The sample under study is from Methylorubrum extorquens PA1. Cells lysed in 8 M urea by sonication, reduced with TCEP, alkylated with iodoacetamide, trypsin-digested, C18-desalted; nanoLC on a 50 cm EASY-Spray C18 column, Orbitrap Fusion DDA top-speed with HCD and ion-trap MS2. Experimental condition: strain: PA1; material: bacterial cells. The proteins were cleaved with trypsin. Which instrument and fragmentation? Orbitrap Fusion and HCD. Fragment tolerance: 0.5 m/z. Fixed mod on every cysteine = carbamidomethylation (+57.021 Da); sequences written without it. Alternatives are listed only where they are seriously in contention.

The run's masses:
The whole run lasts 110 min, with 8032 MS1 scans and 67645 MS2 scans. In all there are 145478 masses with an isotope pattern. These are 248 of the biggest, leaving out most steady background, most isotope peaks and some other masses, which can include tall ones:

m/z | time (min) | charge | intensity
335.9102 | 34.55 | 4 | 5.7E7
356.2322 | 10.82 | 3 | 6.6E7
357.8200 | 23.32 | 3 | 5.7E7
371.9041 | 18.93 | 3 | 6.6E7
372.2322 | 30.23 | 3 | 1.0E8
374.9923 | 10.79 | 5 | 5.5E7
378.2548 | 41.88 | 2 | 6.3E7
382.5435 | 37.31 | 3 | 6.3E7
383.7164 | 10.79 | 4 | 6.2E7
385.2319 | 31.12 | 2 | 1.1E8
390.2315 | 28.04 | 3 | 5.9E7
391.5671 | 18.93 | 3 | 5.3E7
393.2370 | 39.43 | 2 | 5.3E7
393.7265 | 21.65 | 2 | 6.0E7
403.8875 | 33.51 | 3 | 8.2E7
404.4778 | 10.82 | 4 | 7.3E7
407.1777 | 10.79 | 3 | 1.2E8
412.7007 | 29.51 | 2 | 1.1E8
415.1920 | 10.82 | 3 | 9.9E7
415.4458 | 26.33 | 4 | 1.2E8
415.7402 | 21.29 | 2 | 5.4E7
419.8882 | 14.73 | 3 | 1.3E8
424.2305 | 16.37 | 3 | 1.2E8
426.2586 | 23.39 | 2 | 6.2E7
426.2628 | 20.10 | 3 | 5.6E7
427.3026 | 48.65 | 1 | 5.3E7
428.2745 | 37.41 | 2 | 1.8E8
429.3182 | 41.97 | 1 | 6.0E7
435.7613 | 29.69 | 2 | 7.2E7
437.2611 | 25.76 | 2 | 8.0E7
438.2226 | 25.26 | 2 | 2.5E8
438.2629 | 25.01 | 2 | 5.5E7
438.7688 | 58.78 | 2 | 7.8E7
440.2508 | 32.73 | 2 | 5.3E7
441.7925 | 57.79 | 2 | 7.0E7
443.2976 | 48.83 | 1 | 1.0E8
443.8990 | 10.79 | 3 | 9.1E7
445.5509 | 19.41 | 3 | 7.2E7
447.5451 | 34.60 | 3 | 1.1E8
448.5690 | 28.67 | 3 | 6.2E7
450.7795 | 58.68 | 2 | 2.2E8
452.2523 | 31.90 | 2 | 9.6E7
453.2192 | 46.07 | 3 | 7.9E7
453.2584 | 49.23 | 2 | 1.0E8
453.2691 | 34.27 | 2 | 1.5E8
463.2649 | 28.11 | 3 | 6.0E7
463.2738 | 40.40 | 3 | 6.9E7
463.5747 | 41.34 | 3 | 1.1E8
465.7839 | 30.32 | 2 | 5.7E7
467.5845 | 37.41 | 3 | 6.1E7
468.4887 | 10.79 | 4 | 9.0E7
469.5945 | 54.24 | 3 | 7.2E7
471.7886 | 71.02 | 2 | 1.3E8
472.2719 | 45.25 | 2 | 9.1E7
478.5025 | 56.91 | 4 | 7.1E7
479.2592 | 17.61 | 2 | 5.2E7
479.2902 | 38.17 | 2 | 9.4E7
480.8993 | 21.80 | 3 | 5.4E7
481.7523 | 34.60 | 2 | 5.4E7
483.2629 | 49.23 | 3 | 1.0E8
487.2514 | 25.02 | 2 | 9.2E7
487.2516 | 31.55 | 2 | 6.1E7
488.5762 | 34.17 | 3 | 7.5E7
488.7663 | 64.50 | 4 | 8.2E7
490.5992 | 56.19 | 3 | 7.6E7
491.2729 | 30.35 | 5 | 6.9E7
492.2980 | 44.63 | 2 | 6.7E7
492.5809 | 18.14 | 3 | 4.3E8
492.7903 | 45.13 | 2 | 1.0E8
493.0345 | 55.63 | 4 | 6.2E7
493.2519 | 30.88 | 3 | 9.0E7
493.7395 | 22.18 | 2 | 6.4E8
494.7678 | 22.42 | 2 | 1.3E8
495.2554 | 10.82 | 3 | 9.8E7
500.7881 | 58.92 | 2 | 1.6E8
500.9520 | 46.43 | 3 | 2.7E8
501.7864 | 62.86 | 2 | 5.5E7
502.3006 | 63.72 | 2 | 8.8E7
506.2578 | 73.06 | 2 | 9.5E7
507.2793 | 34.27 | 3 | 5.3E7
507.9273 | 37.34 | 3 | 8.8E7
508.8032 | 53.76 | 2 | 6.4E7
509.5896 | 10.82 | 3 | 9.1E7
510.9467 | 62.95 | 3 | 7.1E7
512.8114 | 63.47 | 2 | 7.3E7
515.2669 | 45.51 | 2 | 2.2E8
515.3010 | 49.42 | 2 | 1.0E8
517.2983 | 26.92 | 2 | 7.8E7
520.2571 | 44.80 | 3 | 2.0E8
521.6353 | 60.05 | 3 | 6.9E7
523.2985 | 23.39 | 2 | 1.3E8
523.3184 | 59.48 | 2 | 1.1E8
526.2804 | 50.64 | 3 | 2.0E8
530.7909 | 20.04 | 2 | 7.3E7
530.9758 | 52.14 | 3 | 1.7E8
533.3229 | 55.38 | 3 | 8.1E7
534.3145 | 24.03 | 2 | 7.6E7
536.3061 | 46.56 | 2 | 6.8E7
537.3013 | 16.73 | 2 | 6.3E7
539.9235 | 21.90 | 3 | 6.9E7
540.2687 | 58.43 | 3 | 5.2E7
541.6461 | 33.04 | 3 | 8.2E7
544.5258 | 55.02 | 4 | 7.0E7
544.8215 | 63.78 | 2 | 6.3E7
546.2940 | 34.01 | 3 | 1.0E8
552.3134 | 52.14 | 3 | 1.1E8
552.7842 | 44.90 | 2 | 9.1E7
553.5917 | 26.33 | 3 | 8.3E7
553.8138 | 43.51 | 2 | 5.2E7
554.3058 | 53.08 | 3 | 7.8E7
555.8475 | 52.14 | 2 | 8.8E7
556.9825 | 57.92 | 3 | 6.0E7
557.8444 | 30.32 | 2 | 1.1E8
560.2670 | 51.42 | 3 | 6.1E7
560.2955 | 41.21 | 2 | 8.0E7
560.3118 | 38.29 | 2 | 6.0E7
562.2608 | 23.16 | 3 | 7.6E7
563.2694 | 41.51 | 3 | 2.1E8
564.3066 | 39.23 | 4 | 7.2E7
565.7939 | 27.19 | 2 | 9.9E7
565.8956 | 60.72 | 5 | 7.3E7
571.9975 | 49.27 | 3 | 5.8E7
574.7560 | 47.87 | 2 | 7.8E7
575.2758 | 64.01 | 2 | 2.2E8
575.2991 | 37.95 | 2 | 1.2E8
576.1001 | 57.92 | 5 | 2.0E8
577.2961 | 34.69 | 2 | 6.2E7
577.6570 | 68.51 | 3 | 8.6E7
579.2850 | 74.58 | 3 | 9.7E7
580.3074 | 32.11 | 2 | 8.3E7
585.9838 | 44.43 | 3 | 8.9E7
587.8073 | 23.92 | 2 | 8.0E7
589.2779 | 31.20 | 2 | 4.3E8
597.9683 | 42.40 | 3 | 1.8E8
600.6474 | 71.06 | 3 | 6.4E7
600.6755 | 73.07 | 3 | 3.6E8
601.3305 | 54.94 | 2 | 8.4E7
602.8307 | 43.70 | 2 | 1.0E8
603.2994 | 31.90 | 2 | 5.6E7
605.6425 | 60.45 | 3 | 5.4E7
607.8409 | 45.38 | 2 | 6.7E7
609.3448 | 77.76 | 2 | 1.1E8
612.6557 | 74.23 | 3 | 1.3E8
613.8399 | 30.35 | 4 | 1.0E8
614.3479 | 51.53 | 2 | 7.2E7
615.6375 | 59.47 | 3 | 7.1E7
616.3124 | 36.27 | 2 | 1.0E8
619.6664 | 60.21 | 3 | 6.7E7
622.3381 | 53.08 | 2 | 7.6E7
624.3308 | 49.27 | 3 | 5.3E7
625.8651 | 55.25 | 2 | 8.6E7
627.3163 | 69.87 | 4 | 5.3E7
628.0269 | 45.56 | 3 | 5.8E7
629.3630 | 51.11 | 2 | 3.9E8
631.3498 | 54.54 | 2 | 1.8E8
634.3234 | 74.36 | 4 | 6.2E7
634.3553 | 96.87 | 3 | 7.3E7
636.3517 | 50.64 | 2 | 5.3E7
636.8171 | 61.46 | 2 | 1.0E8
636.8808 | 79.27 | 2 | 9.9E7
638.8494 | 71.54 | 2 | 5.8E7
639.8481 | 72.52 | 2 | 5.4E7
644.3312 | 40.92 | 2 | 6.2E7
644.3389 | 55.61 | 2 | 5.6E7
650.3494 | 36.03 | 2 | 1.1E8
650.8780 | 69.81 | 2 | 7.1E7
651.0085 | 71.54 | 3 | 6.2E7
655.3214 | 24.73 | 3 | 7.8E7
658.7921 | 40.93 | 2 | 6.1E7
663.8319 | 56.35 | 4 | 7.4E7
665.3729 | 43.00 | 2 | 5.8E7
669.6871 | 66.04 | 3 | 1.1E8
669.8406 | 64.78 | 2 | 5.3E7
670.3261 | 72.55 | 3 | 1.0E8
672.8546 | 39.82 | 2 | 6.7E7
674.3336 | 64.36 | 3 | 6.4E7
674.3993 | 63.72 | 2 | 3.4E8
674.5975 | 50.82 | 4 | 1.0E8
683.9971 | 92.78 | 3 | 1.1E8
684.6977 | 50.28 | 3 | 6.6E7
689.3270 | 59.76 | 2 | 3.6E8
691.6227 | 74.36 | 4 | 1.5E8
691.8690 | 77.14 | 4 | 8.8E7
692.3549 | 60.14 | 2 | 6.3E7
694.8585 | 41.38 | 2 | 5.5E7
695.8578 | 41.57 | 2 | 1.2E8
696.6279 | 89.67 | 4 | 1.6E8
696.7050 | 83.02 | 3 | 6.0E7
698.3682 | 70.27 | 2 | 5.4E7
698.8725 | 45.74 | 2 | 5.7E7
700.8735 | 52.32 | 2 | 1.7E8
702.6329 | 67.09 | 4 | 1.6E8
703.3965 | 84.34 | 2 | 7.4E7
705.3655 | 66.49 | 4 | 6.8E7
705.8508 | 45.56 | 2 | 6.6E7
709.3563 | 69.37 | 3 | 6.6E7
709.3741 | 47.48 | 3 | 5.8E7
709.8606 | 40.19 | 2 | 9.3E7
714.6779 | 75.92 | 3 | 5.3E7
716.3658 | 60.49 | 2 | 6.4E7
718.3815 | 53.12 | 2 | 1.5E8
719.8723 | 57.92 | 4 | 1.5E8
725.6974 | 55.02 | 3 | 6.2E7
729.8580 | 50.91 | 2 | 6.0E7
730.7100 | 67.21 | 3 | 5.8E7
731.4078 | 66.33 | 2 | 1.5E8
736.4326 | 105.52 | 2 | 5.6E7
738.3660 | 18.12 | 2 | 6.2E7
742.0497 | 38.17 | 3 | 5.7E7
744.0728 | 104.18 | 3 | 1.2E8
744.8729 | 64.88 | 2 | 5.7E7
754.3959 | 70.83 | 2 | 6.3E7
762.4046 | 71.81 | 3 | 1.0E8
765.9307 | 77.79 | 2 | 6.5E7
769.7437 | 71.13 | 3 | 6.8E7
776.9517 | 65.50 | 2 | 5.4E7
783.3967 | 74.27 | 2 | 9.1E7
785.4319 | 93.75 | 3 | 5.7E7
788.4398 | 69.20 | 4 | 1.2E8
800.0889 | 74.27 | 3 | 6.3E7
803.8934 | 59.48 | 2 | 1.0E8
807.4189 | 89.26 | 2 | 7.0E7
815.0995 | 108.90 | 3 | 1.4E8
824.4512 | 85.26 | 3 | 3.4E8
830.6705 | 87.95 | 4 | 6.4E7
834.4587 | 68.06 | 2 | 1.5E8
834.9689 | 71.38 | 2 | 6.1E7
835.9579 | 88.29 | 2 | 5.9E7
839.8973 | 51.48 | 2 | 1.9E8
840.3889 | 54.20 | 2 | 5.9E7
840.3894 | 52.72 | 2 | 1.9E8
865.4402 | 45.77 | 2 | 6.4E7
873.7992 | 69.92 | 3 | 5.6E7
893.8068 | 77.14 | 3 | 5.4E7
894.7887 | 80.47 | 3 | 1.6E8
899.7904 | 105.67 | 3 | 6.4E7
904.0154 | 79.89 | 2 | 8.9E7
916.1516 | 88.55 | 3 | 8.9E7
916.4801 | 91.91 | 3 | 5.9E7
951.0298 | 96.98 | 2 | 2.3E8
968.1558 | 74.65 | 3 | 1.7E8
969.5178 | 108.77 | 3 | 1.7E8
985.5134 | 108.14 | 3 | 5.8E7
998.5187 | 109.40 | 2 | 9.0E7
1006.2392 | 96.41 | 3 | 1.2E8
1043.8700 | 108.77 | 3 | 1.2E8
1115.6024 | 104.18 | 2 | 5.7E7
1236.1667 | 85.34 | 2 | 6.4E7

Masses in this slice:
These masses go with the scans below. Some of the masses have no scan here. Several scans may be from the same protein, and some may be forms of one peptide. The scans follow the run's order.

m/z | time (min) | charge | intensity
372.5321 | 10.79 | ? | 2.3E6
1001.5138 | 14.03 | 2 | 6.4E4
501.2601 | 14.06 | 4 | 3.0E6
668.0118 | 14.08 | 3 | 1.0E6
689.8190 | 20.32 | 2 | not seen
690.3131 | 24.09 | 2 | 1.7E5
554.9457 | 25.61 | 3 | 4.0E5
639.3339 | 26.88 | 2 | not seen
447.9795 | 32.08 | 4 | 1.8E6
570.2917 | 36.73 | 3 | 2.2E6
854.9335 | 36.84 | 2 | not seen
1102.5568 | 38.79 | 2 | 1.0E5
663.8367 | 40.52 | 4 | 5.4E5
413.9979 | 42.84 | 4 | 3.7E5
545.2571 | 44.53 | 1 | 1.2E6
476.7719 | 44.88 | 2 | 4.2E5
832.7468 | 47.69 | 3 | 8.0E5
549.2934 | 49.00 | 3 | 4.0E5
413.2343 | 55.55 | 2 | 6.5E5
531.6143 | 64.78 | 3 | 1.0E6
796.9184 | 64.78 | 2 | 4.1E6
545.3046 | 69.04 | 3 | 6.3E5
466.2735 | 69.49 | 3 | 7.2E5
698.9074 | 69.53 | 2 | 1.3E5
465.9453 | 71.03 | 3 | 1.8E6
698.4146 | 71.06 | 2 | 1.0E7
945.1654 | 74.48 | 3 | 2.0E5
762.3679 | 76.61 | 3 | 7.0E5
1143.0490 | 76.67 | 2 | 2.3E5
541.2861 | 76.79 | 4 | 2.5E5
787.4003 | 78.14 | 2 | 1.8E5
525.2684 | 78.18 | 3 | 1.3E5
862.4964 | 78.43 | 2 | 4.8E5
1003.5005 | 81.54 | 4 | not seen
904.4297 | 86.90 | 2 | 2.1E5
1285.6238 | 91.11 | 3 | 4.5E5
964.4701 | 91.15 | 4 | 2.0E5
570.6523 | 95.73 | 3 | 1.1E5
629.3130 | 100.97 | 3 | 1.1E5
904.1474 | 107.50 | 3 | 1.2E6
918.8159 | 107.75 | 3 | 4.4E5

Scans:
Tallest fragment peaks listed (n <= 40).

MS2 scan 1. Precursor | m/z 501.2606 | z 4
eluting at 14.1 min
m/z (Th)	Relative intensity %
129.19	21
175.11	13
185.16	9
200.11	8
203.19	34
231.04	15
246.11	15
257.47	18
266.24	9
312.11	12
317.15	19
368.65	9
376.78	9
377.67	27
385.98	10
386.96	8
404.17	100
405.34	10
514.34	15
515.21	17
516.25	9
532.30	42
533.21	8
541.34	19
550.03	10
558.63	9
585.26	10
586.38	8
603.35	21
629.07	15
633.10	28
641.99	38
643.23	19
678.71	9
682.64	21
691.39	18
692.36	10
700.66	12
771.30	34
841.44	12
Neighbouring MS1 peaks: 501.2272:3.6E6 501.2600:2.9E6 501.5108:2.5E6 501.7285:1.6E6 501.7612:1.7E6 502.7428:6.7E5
Proposed peptide: ETAKEQTAKEPSVAQSAAR
Conf.: secure
Protein: Uncharacterized protein (BK022_21845, A0A1S1P399, Methylorubrum extorquens)
Identified fragments:
175.11,y1
231.04,b2
246.11,y2
317.15,y3
404.17,y4
405.34,y4 isotope
515.21,y5-NH3
532.30,y5
533.21,y5 isotope
558.63,b10++
585.26,y6-H2O
603.35,y6
641.99,b12-H2O++
691.39,b13-H2O++
700.66,b13++
771.30,b7-NH3
841.44,b8-H2O

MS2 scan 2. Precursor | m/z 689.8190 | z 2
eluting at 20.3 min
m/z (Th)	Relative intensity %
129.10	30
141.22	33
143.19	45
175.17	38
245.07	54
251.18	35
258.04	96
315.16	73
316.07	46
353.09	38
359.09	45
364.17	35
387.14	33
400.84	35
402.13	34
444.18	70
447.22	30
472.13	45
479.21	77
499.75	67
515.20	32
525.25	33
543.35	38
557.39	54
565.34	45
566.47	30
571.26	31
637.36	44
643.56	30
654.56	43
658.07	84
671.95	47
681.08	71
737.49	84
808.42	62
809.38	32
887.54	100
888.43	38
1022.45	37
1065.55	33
Proposed peptide: APSTDVAGNGGHPQA
Conf.: secure
Protein: Lipoprotein signal peptidase (lspA, A9W565, Methylorubrum extorquens)
Identified fragments:
141.22,a2
315.16,y3
472.13,b5
571.26,b6
654.56,y14++
681.08,p-H2O++
737.49,y8
808.42,y9
809.38,y9 isotope
1022.45,y11

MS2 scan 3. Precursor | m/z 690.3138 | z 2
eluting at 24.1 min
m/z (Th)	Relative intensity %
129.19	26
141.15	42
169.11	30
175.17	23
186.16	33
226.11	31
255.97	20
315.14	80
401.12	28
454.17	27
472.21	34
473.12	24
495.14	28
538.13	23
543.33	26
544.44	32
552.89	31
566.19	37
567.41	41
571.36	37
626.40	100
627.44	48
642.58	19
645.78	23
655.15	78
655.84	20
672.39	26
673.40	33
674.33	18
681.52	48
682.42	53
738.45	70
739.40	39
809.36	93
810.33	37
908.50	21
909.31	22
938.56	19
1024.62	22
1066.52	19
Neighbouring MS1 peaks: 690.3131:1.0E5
Relative to scan 2, this peptide measures about 0.99 Da heavier. Shared peaks include that scan's b5, b6 and y3.
Proposed peptide: APSTDVAGN[+0.9840]GGHPQA
Conf.: probable
Protein: Lipoprotein signal peptidase (lspA, A9W565, Methylorubrum extorquens)
Identified fragments:
141.15,a2
169.11,b2
255.97,b3
315.14,y3
454.17,b5-H2O
472.21,b5
543.33,a6
566.19,y6
571.36,b6
645.78,b14++ or y14-H2O++
655.15,y14++
681.52,p-H2O++
738.45,y8
739.40,y8 isotope
809.36,y9
810.33,y9 isotope
908.50,y10

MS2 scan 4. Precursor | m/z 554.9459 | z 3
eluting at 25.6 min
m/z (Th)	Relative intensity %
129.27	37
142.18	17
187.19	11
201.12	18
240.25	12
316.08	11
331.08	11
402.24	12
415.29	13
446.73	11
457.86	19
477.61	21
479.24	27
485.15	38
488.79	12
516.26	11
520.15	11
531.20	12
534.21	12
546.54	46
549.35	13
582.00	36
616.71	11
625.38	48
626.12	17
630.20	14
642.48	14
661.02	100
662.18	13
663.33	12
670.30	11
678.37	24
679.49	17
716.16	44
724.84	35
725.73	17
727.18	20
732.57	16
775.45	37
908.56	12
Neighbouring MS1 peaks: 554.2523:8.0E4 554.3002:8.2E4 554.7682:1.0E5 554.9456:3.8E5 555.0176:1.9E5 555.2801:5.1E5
Proposed peptide: ITQASAGETIEACRR
Conf.: secure
Protein: Chemotaxis protein (BK022_20050, A0A1S1P403, Methylorubrum extorquens)
Identified fragments:
187.19,a2
331.08,y2
546.54,y9++
582.00,y10++
625.38,y11++
661.02,y12++
724.84,y13++
775.45,y14++

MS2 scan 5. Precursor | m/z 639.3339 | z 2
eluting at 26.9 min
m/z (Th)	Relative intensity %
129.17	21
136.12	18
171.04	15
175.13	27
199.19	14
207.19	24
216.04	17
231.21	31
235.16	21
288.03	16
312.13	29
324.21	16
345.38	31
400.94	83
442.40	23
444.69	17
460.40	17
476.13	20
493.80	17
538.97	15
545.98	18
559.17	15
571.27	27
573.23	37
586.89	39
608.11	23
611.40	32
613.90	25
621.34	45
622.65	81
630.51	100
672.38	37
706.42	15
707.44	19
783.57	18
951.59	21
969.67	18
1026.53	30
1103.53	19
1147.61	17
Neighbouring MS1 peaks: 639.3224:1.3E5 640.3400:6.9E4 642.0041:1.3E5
Proposed peptide: LGRDEVAAYGAR
Conf.: secure
Protein: Beta-lactamase hydrolase-like protein phosphatase-like domain-containing protein (TK0001_4868, A0A2N9AVV8, Methylorubrum extorquens)
Identified fragments:
136.12,imm. Y
171.04,b2
175.13,y1
442.40,b4
476.13,y9++
571.27,b5
608.11,y6
630.51,p-H2O++
707.44,y7
951.59,y9
1103.53,b11
1147.61,y11-NH3

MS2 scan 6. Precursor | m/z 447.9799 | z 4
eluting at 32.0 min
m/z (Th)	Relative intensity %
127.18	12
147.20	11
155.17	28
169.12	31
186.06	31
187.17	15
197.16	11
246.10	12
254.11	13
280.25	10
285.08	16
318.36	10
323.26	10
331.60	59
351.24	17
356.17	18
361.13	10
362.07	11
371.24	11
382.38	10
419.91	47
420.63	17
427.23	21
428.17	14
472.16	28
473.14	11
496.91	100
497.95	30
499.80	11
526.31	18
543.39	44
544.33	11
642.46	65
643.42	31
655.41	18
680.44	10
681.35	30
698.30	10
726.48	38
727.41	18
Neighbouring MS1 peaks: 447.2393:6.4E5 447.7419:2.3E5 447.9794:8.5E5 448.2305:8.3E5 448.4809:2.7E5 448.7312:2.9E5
Proposed peptide: FHAAVEAAPGPVVAHCR
Conf.: secure
Protein: Beta-lactamase hydrolase-like protein phosphatase-like domain-containing protein (TK0001_4868, A0A2N9AVV8, Methylorubrum extorquens)
Identified fragments:
285.08,b2
331.60,y9+++
356.17,b3
371.24,y6++
419.91,y7++
427.23,b4
472.16,y3
473.14,y3 isotope
496.91,y9++
526.31,b5
543.39,y4
544.33,y4 isotope
642.46,y5
643.42,y5 isotope
655.41,b6
726.48,b7
727.41,b7 isotope

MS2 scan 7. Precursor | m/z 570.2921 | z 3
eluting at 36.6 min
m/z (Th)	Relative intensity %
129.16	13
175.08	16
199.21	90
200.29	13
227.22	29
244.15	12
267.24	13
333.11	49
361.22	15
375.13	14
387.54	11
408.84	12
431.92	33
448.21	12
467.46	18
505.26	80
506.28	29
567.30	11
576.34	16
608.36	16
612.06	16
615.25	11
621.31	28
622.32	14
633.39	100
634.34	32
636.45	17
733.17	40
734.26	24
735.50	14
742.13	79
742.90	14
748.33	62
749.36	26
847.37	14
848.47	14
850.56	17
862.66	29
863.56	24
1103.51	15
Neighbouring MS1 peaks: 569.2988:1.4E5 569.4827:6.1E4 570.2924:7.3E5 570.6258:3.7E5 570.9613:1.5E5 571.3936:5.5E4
Proposed peptide: LLLEHGAQVDGAGDGTR
Conf.: secure
Protein: Ankyrin repeat domain-containing protein (KEC54_22840, A0AAX3WF96, Methylorubrum extorquens)
Identified fragments:
175.08,y1
199.21,a2
227.22,b2
333.11,y3
375.13,y8++
431.92,b8++
448.21,y4
505.26,y5
506.28,y5 isotope
567.30,b11++
576.34,y6
615.25,y7-H2O
633.39,y7
634.34,y7 isotope
742.13,y15++
748.33,y8
749.36,y8 isotope
847.37,y9
862.66,b8
1103.51,y12

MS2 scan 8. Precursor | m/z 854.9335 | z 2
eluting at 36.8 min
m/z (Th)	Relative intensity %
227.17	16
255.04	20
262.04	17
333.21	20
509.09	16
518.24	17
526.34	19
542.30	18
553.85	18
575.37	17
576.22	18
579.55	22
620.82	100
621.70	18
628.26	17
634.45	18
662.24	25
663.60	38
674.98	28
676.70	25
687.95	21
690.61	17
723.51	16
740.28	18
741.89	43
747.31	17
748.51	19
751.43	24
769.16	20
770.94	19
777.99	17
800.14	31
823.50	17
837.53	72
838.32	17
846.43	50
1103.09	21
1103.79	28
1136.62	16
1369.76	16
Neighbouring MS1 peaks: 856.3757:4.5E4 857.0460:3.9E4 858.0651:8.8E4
Same neutral mass as scan 7, at another charge and at about the same time. Shared peaks include scan 7's b2, y3, y6, y8, y12 and y15++.
Proposed peptide: LLLEHGAQVDGAGDGTR
Conf.: secure
Protein: Ankyrin repeat domain-containing protein (KEC54_22840, A0AAX3WF96, Methylorubrum extorquens)
Identified fragments:
227.17,b2
333.21,y3
576.22,y6
620.82,y13++
663.60,b6
741.89,y15++
748.51,y8
1103.79,y12
1369.76,y14

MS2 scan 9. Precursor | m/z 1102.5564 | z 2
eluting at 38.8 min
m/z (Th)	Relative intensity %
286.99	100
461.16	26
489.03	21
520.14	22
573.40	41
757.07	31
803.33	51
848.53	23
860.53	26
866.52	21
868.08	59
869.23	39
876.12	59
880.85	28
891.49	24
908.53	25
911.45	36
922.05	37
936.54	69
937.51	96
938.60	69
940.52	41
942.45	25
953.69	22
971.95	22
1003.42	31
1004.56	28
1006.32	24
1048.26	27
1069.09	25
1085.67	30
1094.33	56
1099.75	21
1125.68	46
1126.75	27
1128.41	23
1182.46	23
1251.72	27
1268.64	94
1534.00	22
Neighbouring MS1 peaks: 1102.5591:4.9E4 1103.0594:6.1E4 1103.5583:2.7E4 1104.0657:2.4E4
Proposed peptide: LLINNRPDGEEPGQPGAAAER
Conf.: uncertain
Protein: Beta-lactamase hydrolase-like protein phosphatase-like domain-containing protein (TK0001_4868, A0A2N9AVV8, Methylorubrum extorquens), if the peptide is right
Identified fragments:
876.12,y17++
908.53,a8
936.54,b8
953.69,y10
1251.72,b11
1268.64,y13
1534.00,b14

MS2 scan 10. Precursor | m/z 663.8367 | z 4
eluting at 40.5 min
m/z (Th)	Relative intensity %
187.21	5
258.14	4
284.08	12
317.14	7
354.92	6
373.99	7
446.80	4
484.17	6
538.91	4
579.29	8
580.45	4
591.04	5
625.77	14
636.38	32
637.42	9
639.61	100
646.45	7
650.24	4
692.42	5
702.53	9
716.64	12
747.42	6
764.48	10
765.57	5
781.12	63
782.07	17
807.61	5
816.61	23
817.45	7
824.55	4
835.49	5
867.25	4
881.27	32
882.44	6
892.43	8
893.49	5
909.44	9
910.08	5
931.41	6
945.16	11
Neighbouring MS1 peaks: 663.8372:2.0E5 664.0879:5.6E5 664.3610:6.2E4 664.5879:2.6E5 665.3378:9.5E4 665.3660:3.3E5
Proposed peptide: RAVGEALARPGGAAPGEAEGAQGFDAAR
Conf.: probable
Protein: Uncharacterized protein (KEC54_08730, A0AAX3WJ37, Methylorubrum extorquens)
Identified fragments:
317.14,y3
446.80,y9++
579.29,y5
636.38,y6
637.42,y6 isotope
639.61,b14++
716.64,b16++
747.42,y7-NH3
764.48,y7
765.57,y7 isotope
781.12,b17++
816.61,y18++ or b18++
835.49,y8
881.27,b19++
892.43,y9
893.49,y9 isotope
909.44,b20++
945.16,b21++

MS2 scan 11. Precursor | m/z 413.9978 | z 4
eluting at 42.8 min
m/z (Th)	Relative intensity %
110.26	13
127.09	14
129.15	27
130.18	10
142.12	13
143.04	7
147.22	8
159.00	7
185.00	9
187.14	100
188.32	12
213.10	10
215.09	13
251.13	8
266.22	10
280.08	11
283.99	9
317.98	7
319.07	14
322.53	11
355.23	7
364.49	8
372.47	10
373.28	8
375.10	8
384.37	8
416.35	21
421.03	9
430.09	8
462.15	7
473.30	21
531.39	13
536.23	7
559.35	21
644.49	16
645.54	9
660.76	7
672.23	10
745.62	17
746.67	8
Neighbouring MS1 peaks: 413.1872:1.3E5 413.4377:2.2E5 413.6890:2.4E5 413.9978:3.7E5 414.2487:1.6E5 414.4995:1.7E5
Proposed peptide: LKPGAAAGEITLDLRK
Conf.: probable
Protein: Uncharacterized protein (KEC54_08730, A0AAX3WJ37, Methylorubrum extorquens)
Identified fragments:
129.15,y1-H2O
147.22,y1
416.35,y3
430.09,y7++
531.39,y4
644.49,y5
645.54,y5 isotope
745.62,y6
746.67,y6 isotope

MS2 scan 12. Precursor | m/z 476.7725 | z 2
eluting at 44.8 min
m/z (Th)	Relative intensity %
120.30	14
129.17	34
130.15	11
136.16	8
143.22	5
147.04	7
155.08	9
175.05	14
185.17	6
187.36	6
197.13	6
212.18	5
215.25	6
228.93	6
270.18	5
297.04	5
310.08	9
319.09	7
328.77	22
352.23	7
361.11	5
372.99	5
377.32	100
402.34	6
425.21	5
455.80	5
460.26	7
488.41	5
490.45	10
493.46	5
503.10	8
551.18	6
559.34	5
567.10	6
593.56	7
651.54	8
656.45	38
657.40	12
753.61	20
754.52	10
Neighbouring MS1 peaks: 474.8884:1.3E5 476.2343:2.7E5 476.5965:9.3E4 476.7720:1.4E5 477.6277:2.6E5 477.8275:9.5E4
Proposed peptide: AGAPPVVWR
Conf.: secure
Protein: Octanoyltransferase (lipB, A0AAX3WQJ5, Methylorubrum extorquens)
Identified fragments:
129.17,b2
175.05,y1
328.77,y5++
361.11,y2
377.32,y6++
460.26,y3
493.46,b6
559.34,y4
656.45,y5
657.40,y5 isotope
753.61,y6
754.52,y6 isotope

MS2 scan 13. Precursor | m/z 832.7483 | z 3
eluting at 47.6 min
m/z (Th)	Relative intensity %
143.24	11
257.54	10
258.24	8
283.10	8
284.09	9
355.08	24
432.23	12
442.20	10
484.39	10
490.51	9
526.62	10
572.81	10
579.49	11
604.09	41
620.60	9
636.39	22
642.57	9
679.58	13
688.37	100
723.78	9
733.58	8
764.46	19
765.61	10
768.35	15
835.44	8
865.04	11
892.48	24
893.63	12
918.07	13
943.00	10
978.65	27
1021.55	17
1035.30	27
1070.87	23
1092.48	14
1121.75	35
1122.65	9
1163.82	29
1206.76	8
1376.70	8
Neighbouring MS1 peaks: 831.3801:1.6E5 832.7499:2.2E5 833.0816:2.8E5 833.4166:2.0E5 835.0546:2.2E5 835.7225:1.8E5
Relative to scan 10, this peptide measures about 156.09 Da lighter. The peaks in common include scan 10's y5, y6, y7, y8 and y9.
Proposed peptide: AVGEALARPGGAAPGEAEGAQGFDAAR
Conf.: secure
Protein: Uncharacterized protein (KEC54_08730, A0AAX3WJ37, Methylorubrum extorquens)
Identified fragments:
143.24,a2
432.23,y4
490.51,b11++
579.49,y5
636.39,y6
679.58,y14-H2O++
688.37,y14++
723.78,y15++
764.46,y7
765.61,y7 isotope
768.35,b8
835.44,y8
865.04,y19++
892.48,y9
893.63,y9 isotope
943.00,y20++
978.65,y21++
1021.55,y10
1035.30,y22++
1070.87,y23++
1092.48,y11
1121.75,b13
1122.65,b13 isotope
1163.82,y25++

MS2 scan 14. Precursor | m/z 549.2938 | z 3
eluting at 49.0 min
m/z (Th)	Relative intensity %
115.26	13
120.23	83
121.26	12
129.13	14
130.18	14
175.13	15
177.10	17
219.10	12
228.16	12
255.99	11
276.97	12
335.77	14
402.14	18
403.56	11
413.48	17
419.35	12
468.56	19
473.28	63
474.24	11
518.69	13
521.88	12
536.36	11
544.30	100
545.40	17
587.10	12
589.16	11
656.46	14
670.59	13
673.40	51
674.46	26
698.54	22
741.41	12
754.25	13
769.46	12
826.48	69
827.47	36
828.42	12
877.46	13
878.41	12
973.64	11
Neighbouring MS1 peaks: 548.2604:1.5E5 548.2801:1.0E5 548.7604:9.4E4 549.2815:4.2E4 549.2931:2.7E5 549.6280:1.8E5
Proposed peptide: VREIEAAGFEAANLR
Conf.: secure
Protein: Peptidase (KEC54_12535, A0AAX3WL39, Methylorubrum extorquens)
Identified fragments:
120.23,imm. F
175.13,y1
228.16,a2
473.28,y4
474.24,y4 isotope
544.30,y5
545.40,y5 isotope
673.40,y6
674.46,y6 isotope
698.54,b6
769.46,b7
826.48,b8
827.47,b8 isotope
877.46,y8
973.64,b9

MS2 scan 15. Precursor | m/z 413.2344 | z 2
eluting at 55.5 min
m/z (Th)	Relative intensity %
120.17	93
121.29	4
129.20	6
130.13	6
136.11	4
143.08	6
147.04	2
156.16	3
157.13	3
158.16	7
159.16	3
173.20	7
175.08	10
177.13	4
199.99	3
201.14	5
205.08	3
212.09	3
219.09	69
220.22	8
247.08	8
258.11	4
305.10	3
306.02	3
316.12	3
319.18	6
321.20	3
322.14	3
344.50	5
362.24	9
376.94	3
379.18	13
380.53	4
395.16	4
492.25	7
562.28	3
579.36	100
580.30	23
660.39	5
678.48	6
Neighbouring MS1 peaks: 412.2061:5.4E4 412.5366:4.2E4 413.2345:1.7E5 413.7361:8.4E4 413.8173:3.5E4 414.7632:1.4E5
Proposed peptide: FVSLGFR
Conf.: secure
Protein: a variant or close relative of Leucine-binding protein domain-containing protein (TK0001_4736, A0A2N9AVE8, Methylorubrum extorquens)
Identified fragments:
158.16,y1-NH3
175.08,y1
219.09,a2
247.08,b2
305.10,y2-NH3
316.12,b3-H2O
322.14,y2
362.24,y3-NH3
379.18,y3
492.25,y4
562.28,y5-NH3
579.36,y5
580.30,y5 isotope
660.39,y6-H2O

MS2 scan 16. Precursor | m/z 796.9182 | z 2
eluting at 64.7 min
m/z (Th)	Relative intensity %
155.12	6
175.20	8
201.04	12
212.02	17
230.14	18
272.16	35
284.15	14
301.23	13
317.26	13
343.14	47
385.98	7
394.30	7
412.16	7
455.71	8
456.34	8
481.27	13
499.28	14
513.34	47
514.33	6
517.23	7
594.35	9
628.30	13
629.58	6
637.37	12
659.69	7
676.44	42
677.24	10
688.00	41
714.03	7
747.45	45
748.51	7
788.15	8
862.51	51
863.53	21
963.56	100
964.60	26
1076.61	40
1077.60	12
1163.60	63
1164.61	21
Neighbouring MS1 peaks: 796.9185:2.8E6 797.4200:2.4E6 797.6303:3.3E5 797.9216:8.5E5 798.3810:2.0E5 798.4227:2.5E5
Proposed peptide: LSTQSLTDAYGLAPR
Conf.: secure
Protein: dTDP-4-dehydrorhamnose reductase (Mchl_2671, B7KNS2, Methylorubrum extorquens)
Identified fragments:
175.20,y1
201.04,b2
272.16,y2
284.15,b3-H2O
343.14,y3
412.16,b4-H2O
456.34,y4
499.28,b5-H2O
513.34,y5
514.33,y5 isotope
517.23,b5
637.37,y12-H2O++
676.44,y6
688.00,y13-H2O++
747.45,y7
748.51,y7 isotope
788.15,p-H2O++
862.51,y8
863.53,y8 isotope
963.56,y9
964.60,y9 isotope
1076.61,y10
1077.60,y10 isotope
1163.60,y11
1164.61,y11 isotope

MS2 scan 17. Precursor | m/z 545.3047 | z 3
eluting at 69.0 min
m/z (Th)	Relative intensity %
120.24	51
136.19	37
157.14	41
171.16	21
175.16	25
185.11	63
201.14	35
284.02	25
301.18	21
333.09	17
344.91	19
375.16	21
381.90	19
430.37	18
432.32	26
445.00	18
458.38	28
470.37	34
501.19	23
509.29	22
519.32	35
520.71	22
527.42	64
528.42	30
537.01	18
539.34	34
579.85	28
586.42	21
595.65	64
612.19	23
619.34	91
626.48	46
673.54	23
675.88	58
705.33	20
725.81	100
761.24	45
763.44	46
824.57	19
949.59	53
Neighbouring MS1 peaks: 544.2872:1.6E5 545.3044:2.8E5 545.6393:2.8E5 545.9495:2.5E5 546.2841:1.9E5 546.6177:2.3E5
Proposed peptide: IAVICGAWHVPALAR
Conf.: secure
Protein: Uncharacterized protein (KEC54_08730, A0AAX3WJ37, Methylorubrum extorquens)
Identified fragments:
157.14,a2 or y1-H2O
175.16,y1
185.11,b2
284.02,b3
430.37,y4
509.29,y5-H2O
527.42,y5
528.42,y5 isotope
586.42,a6
619.34,y11++
626.48,y6
675.88,y12++
725.81,y13++
761.24,y14++
763.44,y7
949.59,y8

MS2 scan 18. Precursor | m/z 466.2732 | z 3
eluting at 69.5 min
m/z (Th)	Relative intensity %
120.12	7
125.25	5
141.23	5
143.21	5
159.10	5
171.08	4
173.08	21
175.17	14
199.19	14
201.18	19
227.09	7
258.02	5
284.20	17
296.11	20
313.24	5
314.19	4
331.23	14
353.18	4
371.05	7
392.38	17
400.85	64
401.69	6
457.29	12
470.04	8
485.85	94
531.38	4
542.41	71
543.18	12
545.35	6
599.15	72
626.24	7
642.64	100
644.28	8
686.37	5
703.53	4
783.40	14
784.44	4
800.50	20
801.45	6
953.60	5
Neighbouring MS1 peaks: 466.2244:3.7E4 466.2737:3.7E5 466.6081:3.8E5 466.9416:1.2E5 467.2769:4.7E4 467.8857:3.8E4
Proposed peptide: LSLIGIPWGERR
Conf.: secure
Protein: Uncharacterized protein (KEC54_08730, A0AAX3WJ37, Methylorubrum extorquens)
Identified fragments:
159.10,imm. W
173.08,a2
175.17,y1
201.18,b2
296.11,b3-H2O
313.24,y2-H2O
331.23,y2
400.85,y6++
457.29,y7++
485.85,y8++
542.41,y9++
599.15,y10++
642.64,y11++
686.37,y5-NH3
703.53,y5
783.40,y6-NH3
784.44,y6-NH3 isotope
800.50,y6
801.45,y6 isotope
953.60,y8-NH3

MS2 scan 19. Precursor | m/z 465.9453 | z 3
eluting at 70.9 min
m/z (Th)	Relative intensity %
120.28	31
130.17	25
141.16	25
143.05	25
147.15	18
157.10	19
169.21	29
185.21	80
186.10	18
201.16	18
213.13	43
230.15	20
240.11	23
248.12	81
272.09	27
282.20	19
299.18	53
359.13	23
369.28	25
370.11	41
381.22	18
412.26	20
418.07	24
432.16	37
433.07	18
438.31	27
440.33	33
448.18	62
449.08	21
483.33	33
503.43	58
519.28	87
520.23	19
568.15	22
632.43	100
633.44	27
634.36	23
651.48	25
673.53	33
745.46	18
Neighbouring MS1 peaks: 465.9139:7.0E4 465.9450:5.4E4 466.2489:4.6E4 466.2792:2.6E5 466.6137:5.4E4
Proposed peptide: LNALAPAILAAETK
Conf.: secure
Protein: dTDP-4-dehydrorhamnose reductase (Mchl_2671, B7KNS2, Methylorubrum extorquens)
Identified fragments:
130.17,y1-NH3
147.15,y1
230.15,y2-H2O
248.12,y2
282.20,b3-NH3
299.18,b3
359.13,y3-H2O
412.26,b4
448.18,y4
449.08,y4 isotope
483.33,b5
519.28,y5
520.23,y5 isotope
632.43,y6
633.44,y6 isotope
651.48,b7
745.46,y7

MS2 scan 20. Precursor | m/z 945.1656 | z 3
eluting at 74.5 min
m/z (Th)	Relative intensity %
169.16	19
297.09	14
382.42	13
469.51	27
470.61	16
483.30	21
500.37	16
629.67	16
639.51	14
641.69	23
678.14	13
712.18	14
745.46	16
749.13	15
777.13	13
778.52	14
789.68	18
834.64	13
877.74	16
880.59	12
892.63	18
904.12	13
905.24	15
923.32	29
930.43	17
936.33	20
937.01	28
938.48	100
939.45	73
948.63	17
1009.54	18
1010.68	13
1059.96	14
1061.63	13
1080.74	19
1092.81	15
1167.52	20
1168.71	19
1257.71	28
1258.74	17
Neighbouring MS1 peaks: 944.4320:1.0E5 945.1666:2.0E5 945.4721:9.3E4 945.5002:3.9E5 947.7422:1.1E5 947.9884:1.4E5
Proposed peptide: YRIEESLGLPVPAAGISAAPAESAPNPR
Conf.: probable
Protein: Chemotaxis protein (BK022_20050, A0A1S1P403, Methylorubrum extorquens)
Identified fragments:
483.30,y4
629.67,b11++
678.14,b12++
749.13,b14++
778.52,b6
877.74,b17++
904.12,b18-H2O++
930.43,b8-H2O
938.48,y9
948.63,b8 or b19++
1009.54,y10
1010.68,y10 isotope
1061.63,b9
1080.74,y11
1167.52,y12
1168.71,y12 isotope
1257.71,b11 or y26++

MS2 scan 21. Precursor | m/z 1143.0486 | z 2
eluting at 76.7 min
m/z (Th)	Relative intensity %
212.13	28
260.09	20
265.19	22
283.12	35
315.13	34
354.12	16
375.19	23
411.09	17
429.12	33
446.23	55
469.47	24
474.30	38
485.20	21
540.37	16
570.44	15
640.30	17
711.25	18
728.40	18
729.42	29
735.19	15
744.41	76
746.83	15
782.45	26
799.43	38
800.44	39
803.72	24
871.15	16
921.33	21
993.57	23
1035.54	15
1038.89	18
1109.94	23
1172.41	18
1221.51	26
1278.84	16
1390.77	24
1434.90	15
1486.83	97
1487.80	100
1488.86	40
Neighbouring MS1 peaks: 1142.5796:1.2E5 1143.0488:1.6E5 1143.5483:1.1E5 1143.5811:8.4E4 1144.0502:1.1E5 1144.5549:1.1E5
Proposed peptide: MQADPNAAPPALDDETLAFAAR
Conf.: probable
Protein: Ankyrin repeat domain-containing protein (KEC54_22840, A0AAX3WF96, Methylorubrum extorquens)
Identified fragments:
260.09,b2
429.12,b4-NH3
446.23,b4
640.30,b6-NH3
711.25,b7-NH3
728.40,b7
782.45,b8-NH3
799.43,b8
993.57,y9 or b10
1486.83,y14
1487.80,y14 isotope

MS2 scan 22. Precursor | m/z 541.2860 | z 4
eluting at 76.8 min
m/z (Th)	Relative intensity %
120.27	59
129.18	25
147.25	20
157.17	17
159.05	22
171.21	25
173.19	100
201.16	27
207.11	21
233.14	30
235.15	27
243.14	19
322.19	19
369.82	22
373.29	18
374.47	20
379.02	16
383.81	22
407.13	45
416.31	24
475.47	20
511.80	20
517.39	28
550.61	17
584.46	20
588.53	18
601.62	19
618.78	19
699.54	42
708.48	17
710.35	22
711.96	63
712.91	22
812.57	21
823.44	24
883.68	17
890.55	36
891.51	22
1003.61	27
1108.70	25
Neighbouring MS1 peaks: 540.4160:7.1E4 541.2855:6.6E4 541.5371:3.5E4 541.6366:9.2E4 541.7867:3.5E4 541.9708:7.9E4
Proposed peptide: not identified

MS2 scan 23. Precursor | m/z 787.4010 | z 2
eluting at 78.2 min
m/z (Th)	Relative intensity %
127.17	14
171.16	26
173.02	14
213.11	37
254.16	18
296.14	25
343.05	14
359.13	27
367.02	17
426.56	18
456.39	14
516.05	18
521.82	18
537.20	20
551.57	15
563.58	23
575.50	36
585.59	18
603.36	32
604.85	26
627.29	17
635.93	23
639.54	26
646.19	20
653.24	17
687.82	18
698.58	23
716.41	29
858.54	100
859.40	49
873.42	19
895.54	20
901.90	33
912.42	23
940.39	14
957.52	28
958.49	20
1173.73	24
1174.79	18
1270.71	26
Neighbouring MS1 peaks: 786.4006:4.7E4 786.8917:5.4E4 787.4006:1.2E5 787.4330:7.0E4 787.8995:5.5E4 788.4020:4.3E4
Proposed peptide: STDPDTVAALMLSPR
Conf.: secure
Protein: Leucine-binding protein domain-containing protein (TK0001_4736, A0A2N9AVE8, Methylorubrum extorquens)
Identified fragments:
171.16,b2-H2O
254.16,y2-H2O
359.13,y3
516.05,b5
603.36,y5
635.93,y12++
716.41,y6 or b7
858.54,y8
859.40,y8 isotope
957.52,y9
958.49,y9 isotope
1173.73,y11
1174.79,y11 isotope
1270.71,y12

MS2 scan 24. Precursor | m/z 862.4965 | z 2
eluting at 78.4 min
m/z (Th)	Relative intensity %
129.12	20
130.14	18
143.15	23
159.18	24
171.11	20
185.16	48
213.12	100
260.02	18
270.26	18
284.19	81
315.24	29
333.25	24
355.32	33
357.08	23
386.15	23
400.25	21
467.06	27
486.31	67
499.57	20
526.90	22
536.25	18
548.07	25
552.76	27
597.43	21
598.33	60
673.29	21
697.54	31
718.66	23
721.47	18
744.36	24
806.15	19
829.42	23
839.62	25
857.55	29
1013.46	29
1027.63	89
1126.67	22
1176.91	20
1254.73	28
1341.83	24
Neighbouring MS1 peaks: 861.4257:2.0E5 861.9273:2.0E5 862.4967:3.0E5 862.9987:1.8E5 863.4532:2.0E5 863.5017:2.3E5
Proposed peptide: IVAVSGAVGLIEEPELK
Conf.: secure
Protein: Uncharacterized protein (KEC54_08730, A0AAX3WJ37, Methylorubrum extorquens)
Identified fragments:
129.12,y1-H2O
185.16,a2
213.12,b2
284.19,b3
355.32,a4
486.31,y4
597.43,y5-H2O
598.33,b7
697.54,b8
744.36,y6
806.15,y16++
857.55,y7
1027.63,y9
1126.67,y10
1254.73,y12
1341.83,y13

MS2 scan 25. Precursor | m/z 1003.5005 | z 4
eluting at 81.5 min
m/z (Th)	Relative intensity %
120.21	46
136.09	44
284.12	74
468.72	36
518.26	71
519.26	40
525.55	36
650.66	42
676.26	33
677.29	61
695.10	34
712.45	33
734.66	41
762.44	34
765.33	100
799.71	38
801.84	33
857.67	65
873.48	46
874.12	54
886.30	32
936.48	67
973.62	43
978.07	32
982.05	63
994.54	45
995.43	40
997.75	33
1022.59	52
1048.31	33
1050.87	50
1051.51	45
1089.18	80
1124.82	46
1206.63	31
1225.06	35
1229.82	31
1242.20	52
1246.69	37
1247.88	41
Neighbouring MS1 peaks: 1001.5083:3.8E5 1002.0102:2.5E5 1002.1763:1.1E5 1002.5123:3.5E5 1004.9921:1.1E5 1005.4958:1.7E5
Proposed peptide: RAIPLVHVSTDYVFDGSGEGFYAPDAPVNPQSVYGASK
Conf.: probable
Protein: dTDP-4-dehydrorhamnose reductase (Mchl_2671, B7KNS2, Methylorubrum extorquens)
Identified fragments:
120.21,imm. F
136.09,imm. Y
525.55,y5
650.66,b6
677.29,b12++
857.67,b15++
886.30,b16++
936.48,y9
973.62,b9
1022.59,b19++
1051.51,b20++
1124.82,b21++
1246.69,y12

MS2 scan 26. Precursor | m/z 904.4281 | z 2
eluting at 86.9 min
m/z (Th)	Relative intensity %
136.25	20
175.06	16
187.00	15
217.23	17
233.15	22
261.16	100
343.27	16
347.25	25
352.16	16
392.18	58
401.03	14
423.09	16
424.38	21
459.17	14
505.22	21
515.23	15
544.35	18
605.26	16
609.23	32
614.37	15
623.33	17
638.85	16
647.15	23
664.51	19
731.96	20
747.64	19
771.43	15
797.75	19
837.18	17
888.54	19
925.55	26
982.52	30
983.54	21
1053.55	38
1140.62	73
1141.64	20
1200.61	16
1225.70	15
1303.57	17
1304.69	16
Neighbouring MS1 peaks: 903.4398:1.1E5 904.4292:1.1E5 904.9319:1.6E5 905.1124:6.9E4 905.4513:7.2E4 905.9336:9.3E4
Proposed peptide: LFMIYSAGNFIECSR
Conf.: secure
Protein: Peptidase (KEC54_12535, A0AAX3WL39, Methylorubrum extorquens)
Identified fragments:
136.25,imm. Y
175.06,y1
233.15,a2
261.16,b2
392.18,b3
505.22,b4
664.51,y5
925.55,y7
982.52,y8
983.54,y8 isotope
1053.55,y9
1140.62,y10
1141.64,y10 isotope
1303.57,y11
1304.69,y11 isotope

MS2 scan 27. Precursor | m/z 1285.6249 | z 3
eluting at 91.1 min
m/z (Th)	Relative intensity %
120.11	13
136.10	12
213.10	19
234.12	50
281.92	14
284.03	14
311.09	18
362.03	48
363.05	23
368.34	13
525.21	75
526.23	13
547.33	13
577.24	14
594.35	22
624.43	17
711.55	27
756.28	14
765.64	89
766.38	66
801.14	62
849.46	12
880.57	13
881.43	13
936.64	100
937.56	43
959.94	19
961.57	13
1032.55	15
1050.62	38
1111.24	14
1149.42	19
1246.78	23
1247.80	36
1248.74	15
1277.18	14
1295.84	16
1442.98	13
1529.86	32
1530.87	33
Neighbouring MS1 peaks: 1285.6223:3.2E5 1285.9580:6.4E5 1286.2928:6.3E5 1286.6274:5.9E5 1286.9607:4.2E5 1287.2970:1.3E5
Against scan 25, the neutral mass is about 156.12 Da lighter. Shared peaks include scan 25's y5, y9 and y12.
Proposed peptide: AIPLVHVSTDYVFDGSGEGFYAPDAPVNPQSVYGASK
Conf.: probable
Protein: dTDP-4-dehydrorhamnose reductase (Mchl_2671, B7KNS2, Methylorubrum extorquens)
Identified fragments:
120.11,imm. F
136.10,imm. Y
234.12,y2
362.03,y4
525.21,y5
526.23,y5 isotope
624.43,y6
711.55,y7
765.64,y15++
801.14,y16++
936.64,y9
937.56,y9 isotope
1032.55,y10-H2O
1050.62,y10
1149.42,y23++ or y11
1246.78,y12
1295.84,b12
1442.98,b13
1529.86,y15
1530.87,y15 isotope

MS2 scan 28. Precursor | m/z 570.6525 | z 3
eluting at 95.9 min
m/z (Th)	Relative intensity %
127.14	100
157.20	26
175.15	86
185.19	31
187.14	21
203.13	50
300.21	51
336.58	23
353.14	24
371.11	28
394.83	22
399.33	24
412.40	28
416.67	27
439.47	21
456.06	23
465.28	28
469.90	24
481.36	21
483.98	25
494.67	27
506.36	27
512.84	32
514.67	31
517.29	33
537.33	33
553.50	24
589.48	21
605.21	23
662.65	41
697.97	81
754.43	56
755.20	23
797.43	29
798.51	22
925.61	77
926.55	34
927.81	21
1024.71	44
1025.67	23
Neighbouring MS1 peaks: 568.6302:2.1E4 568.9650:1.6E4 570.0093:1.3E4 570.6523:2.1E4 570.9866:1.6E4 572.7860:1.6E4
Proposed peptide: AMLADALVQFLAYKR
Conf.: secure
Protein: Leucine-binding protein domain-containing protein (TK0001_4736, A0A2N9AVE8, Methylorubrum extorquens)
Identified fragments:
157.20,y1-H2O
175.15,y1
203.13,b2
399.33,y6++
512.84,y8++
537.33,y4
605.21,y10++
662.65,y11++
697.97,y12++
754.43,y13++
797.43,y6
925.61,y7
926.55,y7 isotope
1024.71,y8
1025.67,y8 isotope

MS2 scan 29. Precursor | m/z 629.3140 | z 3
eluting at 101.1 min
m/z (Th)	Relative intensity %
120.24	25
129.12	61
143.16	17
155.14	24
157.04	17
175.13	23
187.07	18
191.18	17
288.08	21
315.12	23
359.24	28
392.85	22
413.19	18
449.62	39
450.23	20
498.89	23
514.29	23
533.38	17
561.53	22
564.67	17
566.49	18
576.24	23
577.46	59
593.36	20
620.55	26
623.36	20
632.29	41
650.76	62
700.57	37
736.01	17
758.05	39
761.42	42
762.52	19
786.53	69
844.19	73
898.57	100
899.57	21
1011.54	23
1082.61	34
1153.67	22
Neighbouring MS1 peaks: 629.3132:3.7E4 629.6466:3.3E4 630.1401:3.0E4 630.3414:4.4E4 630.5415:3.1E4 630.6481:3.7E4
Proposed peptide: AGADGDVFAAIHEAMAALR
Conf.: secure
Protein: Uncharacterized protein (KEC54_08730, A0AAX3WJ37, Methylorubrum extorquens)
Identified fragments:
120.24,imm. F
129.12,b2
157.04,y1-H2O
175.13,y1
288.08,y2
315.12,b4
359.24,y3
413.19,y4-NH3
450.23,y8++
561.53,y5
577.46,y11++
623.36,p-H2O+++
632.29,y6
650.76,y12++
700.57,y13++
758.05,y14++
761.42,y7
762.52,y7 isotope
786.53,y15++
844.19,y16++
898.57,y8
899.57,y8 isotope
1011.54,y9
1082.61,y10
1153.67,y11

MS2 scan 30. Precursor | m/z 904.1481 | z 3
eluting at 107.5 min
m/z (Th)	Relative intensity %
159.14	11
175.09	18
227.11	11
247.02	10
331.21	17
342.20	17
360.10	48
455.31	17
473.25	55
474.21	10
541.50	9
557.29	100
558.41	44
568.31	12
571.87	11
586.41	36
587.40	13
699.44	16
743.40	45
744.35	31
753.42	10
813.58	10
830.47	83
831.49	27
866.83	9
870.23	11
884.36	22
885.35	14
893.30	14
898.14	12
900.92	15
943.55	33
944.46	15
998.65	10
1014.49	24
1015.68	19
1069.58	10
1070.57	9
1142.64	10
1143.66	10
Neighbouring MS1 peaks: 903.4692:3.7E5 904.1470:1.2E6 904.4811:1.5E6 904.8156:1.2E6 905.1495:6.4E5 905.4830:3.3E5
Proposed peptide: MDILILGGAGQVGTELQALSWPEGVR
Conf.: secure
Protein: dTDP-4-dehydrorhamnose reductase (Mchl_2671, B7KNS2, Methylorubrum extorquens)
Identified fragments:
159.14,imm. W
175.09,y1
247.02,b2
331.21,y3
342.20,b3-H2O
360.10,b3
455.31,b4-H2O
473.25,b4
474.21,b4 isotope
557.29,y5
558.41,y5 isotope
568.31,b5-H2O
571.87,y10++
586.41,b5
587.40,b5 isotope
699.44,b6
743.40,y6
813.58,b8
830.47,y7
831.49,y7 isotope
884.36,b9 or b18++
898.14,p-H2O+++
943.55,y8
944.46,y8 isotope
1014.49,y9
1015.68,y9 isotope
1069.58,b11
1142.64,y10

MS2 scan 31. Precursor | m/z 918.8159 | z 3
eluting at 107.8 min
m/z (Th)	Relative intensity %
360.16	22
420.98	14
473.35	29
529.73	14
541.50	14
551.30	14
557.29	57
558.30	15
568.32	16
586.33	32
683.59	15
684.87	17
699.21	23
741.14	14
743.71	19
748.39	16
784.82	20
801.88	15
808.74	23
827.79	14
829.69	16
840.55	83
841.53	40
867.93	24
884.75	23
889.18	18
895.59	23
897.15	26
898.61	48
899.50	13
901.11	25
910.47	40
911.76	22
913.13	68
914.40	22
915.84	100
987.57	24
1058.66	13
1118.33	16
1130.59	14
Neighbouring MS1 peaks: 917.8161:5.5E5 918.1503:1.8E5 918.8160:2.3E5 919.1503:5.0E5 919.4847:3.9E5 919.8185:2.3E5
Proposed peptide: MDILILGGAGQVGTELQAFPWPEGVR
Conf.: probable
Protein: a variant or close relative of dTDP-4-dehydrorhamnose reductase (Mchl_2671, B7KNS2, Methylorubrum extorquens)
Identified fragments:
360.16,b3
420.98,y7++
473.35,b4
557.29,y5
558.30,y5 isotope
568.32,b5-H2O
586.33,b5
840.55,y7
841.53,y7 isotope
884.75,b18++ or b9
898.61,y16-H2O++
913.13,p-H2O+++
987.57,y8
1058.66,y9

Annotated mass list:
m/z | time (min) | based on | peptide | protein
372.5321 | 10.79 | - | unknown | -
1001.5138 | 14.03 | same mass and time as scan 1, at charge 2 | ETAKEQTAKEPSVAQSAAR | Uncharacterized protein (A0A1S1P399)
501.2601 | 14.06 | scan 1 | ETAKEQTAKEPSVAQSAAR | Uncharacterized protein (A0A1S1P399)
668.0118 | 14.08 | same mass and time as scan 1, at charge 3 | ETAKEQTAKEPSVAQSAAR | Uncharacterized protein (A0A1S1P399)
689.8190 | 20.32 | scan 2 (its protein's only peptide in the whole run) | APSTDVAGNGGHPQA | lspA (rests on one peptide)
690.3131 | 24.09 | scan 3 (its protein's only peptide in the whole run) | APSTDVAGN[+0.9840]GGHPQA | lspA (rests on one peptide)
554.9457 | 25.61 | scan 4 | ITQASAGETIEACRR | Chemotaxis protein (A0A1S1P403)
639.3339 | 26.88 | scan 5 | LGRDEVAAYGAR | Beta-lactamase hydrolase-like protein phosphatase-like domain-containing protein (A0A2N9AVV8)
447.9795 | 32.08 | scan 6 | FHAAVEAAPGPVVAHCR | Beta-lactamase hydrolase-like protein phosphatase-like domain-containing protein (A0A2N9AVV8)
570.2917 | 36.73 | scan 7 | LLLEHGAQVDGAGDGTR | Ankyrin repeat domain-containing protein (A0AAX3WF96)
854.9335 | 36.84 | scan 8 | LLLEHGAQVDGAGDGTR | Ankyrin repeat domain-containing protein (A0AAX3WF96)
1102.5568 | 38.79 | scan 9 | LLINNRPDGEEPGQPGAAAER (uncertain) | Beta-lactamase hydrolase-like protein phosphatase-like domain-containing protein (A0A2N9AVV8), if the peptide is right
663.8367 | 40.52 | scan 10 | RAVGEALARPGGAAPGEAEGAQGFDAAR | Uncharacterized protein (A0AAX3WJ37)
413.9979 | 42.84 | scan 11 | LKPGAAAGEITLDLRK | Uncharacterized protein (A0AAX3WJ37)
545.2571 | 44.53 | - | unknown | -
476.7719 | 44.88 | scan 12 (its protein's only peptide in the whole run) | AGAPPVVWR | lipB (rests on one peptide)
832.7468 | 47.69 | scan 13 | AVGEALARPGGAAPGEAEGAQGFDAAR | Uncharacterized protein (A0AAX3WJ37)
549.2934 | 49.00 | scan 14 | VREIEAAGFEAANLR | Peptidase (A0AAX3WL39)
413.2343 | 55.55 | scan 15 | FVSLGFR | a variant or close relative of Leucine-binding protein domain-containing protein (A0A2N9AVE8)
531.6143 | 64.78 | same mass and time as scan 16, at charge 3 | LSTQSLTDAYGLAPR | dTDP-4-dehydrorhamnose reductase (B7KNS2)
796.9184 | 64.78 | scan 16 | LSTQSLTDAYGLAPR | dTDP-4-dehydrorhamnose reductase (B7KNS2)
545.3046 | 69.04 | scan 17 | IAVICGAWHVPALAR | Uncharacterized protein (A0AAX3WJ37)
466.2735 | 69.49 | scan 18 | LSLIGIPWGERR | Uncharacterized protein (A0AAX3WJ37)
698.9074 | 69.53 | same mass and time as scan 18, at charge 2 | LSLIGIPWGERR | Uncharacterized protein (A0AAX3WJ37)
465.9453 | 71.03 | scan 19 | LNALAPAILAAETK | dTDP-4-dehydrorhamnose reductase (B7KNS2)
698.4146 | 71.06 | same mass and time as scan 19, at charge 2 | LNALAPAILAAETK | dTDP-4-dehydrorhamnose reductase (B7KNS2)
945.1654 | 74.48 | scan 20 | YRIEESLGLPVPAAGISAAPAESAPNPR | Chemotaxis protein (A0A1S1P403)
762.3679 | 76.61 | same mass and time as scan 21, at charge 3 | MQADPNAAPPALDDETLAFAAR | Ankyrin repeat domain-containing protein (A0AAX3WF96)
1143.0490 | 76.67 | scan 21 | MQADPNAAPPALDDETLAFAAR | Ankyrin repeat domain-containing protein (A0AAX3WF96)
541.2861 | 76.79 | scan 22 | unknown | -
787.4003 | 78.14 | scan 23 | STDPDTVAALMLSPR | Leucine-binding protein domain-containing protein (A0A2N9AVE8)
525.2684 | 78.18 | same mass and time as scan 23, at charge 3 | STDPDTVAALMLSPR | Leucine-binding protein domain-containing protein (A0A2N9AVE8)
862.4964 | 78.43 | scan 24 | IVAVSGAVGLIEEPELK | Uncharacterized protein (A0AAX3WJ37)
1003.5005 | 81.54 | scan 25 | RAIPLVHVSTDYVFDGSGEGFYAPDAPVNPQSVYGASK | dTDP-4-dehydrorhamnose reductase (B7KNS2)
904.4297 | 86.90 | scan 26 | LFMIYSAGNFIECSR | Peptidase (A0AAX3WL39)
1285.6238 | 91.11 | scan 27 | AIPLVHVSTDYVFDGSGEGFYAPDAPVNPQSVYGASK | dTDP-4-dehydrorhamnose reductase (B7KNS2)
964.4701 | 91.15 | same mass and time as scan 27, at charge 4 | AIPLVHVSTDYVFDGSGEGFYAPDAPVNPQSVYGASK | dTDP-4-dehydrorhamnose reductase (B7KNS2)
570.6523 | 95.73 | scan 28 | AMLADALVQFLAYKR | Leucine-binding protein domain-containing protein (A0A2N9AVE8)
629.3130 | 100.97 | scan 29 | AGADGDVFAAIHEAMAALR | Uncharacterized protein (A0AAX3WJ37)
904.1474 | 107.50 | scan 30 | MDILILGGAGQVGTELQALSWPEGVR | dTDP-4-dehydrorhamnose reductase (B7KNS2)
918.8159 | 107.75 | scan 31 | MDILILGGAGQVGTELQAFPWPEGVR | a variant or close relative of dTDP-4-dehydrorhamnose reductase (B7KNS2)

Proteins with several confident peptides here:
- Scans 4 and 20: 2 peptides of Chemotaxis protein (BK022_20050, A0A1S1P403, Methylorubrum extorquens). These scans cover residues 6-33 and 47-61 of its 241 residues.
- Scans 5 and 6: 2 peptides of Beta-lactamase hydrolase-like protein phosphatase-like domain-containing protein (TK0001_4868, A0A2N9AVV8, Methylorubrum extorquens). These scans cover residues 82-98 and 117-128 of its 145 residues. Scan 9 may belong here too.
- Scans 7, 8 and 21: 2 peptides of Ankyrin repeat domain-containing protein (KEC54_22840, A0AAX3WF96, Methylorubrum extorquens). These scans cover residues 1-22 and 103-119 of its 180 residues.
- Scans 10, 11, 13, 17, 18, 24 and 29: 7 peptides of Uncharacterized protein (KEC54_08730, A0AAX3WJ37, Methylorubrum extorquens). These scans cover residues 172-190, 225-239, 401-416, 429-440, 589-605 and 718-745 of its 773 residues.
- Scans 14 and 26: 2 peptides of Peptidase (KEC54_12535, A0AAX3WL39, Methylorubrum extorquens). These scans cover residues 98-112 and 130-144 of its 248 residues.
- Scans 15, 23 and 28: 3 peptides of Leucine-binding protein domain-containing protein (TK0001_4736, A0A2N9AVE8, Methylorubrum extorquens) or of its close relatives.
- Scans 16, 19, 25, 27, 30 and 31: 6 peptides of dTDP-4-dehydrorhamnose reductase (Mchl_2671, B7KNS2, Methylorubrum extorquens) or of its close relatives.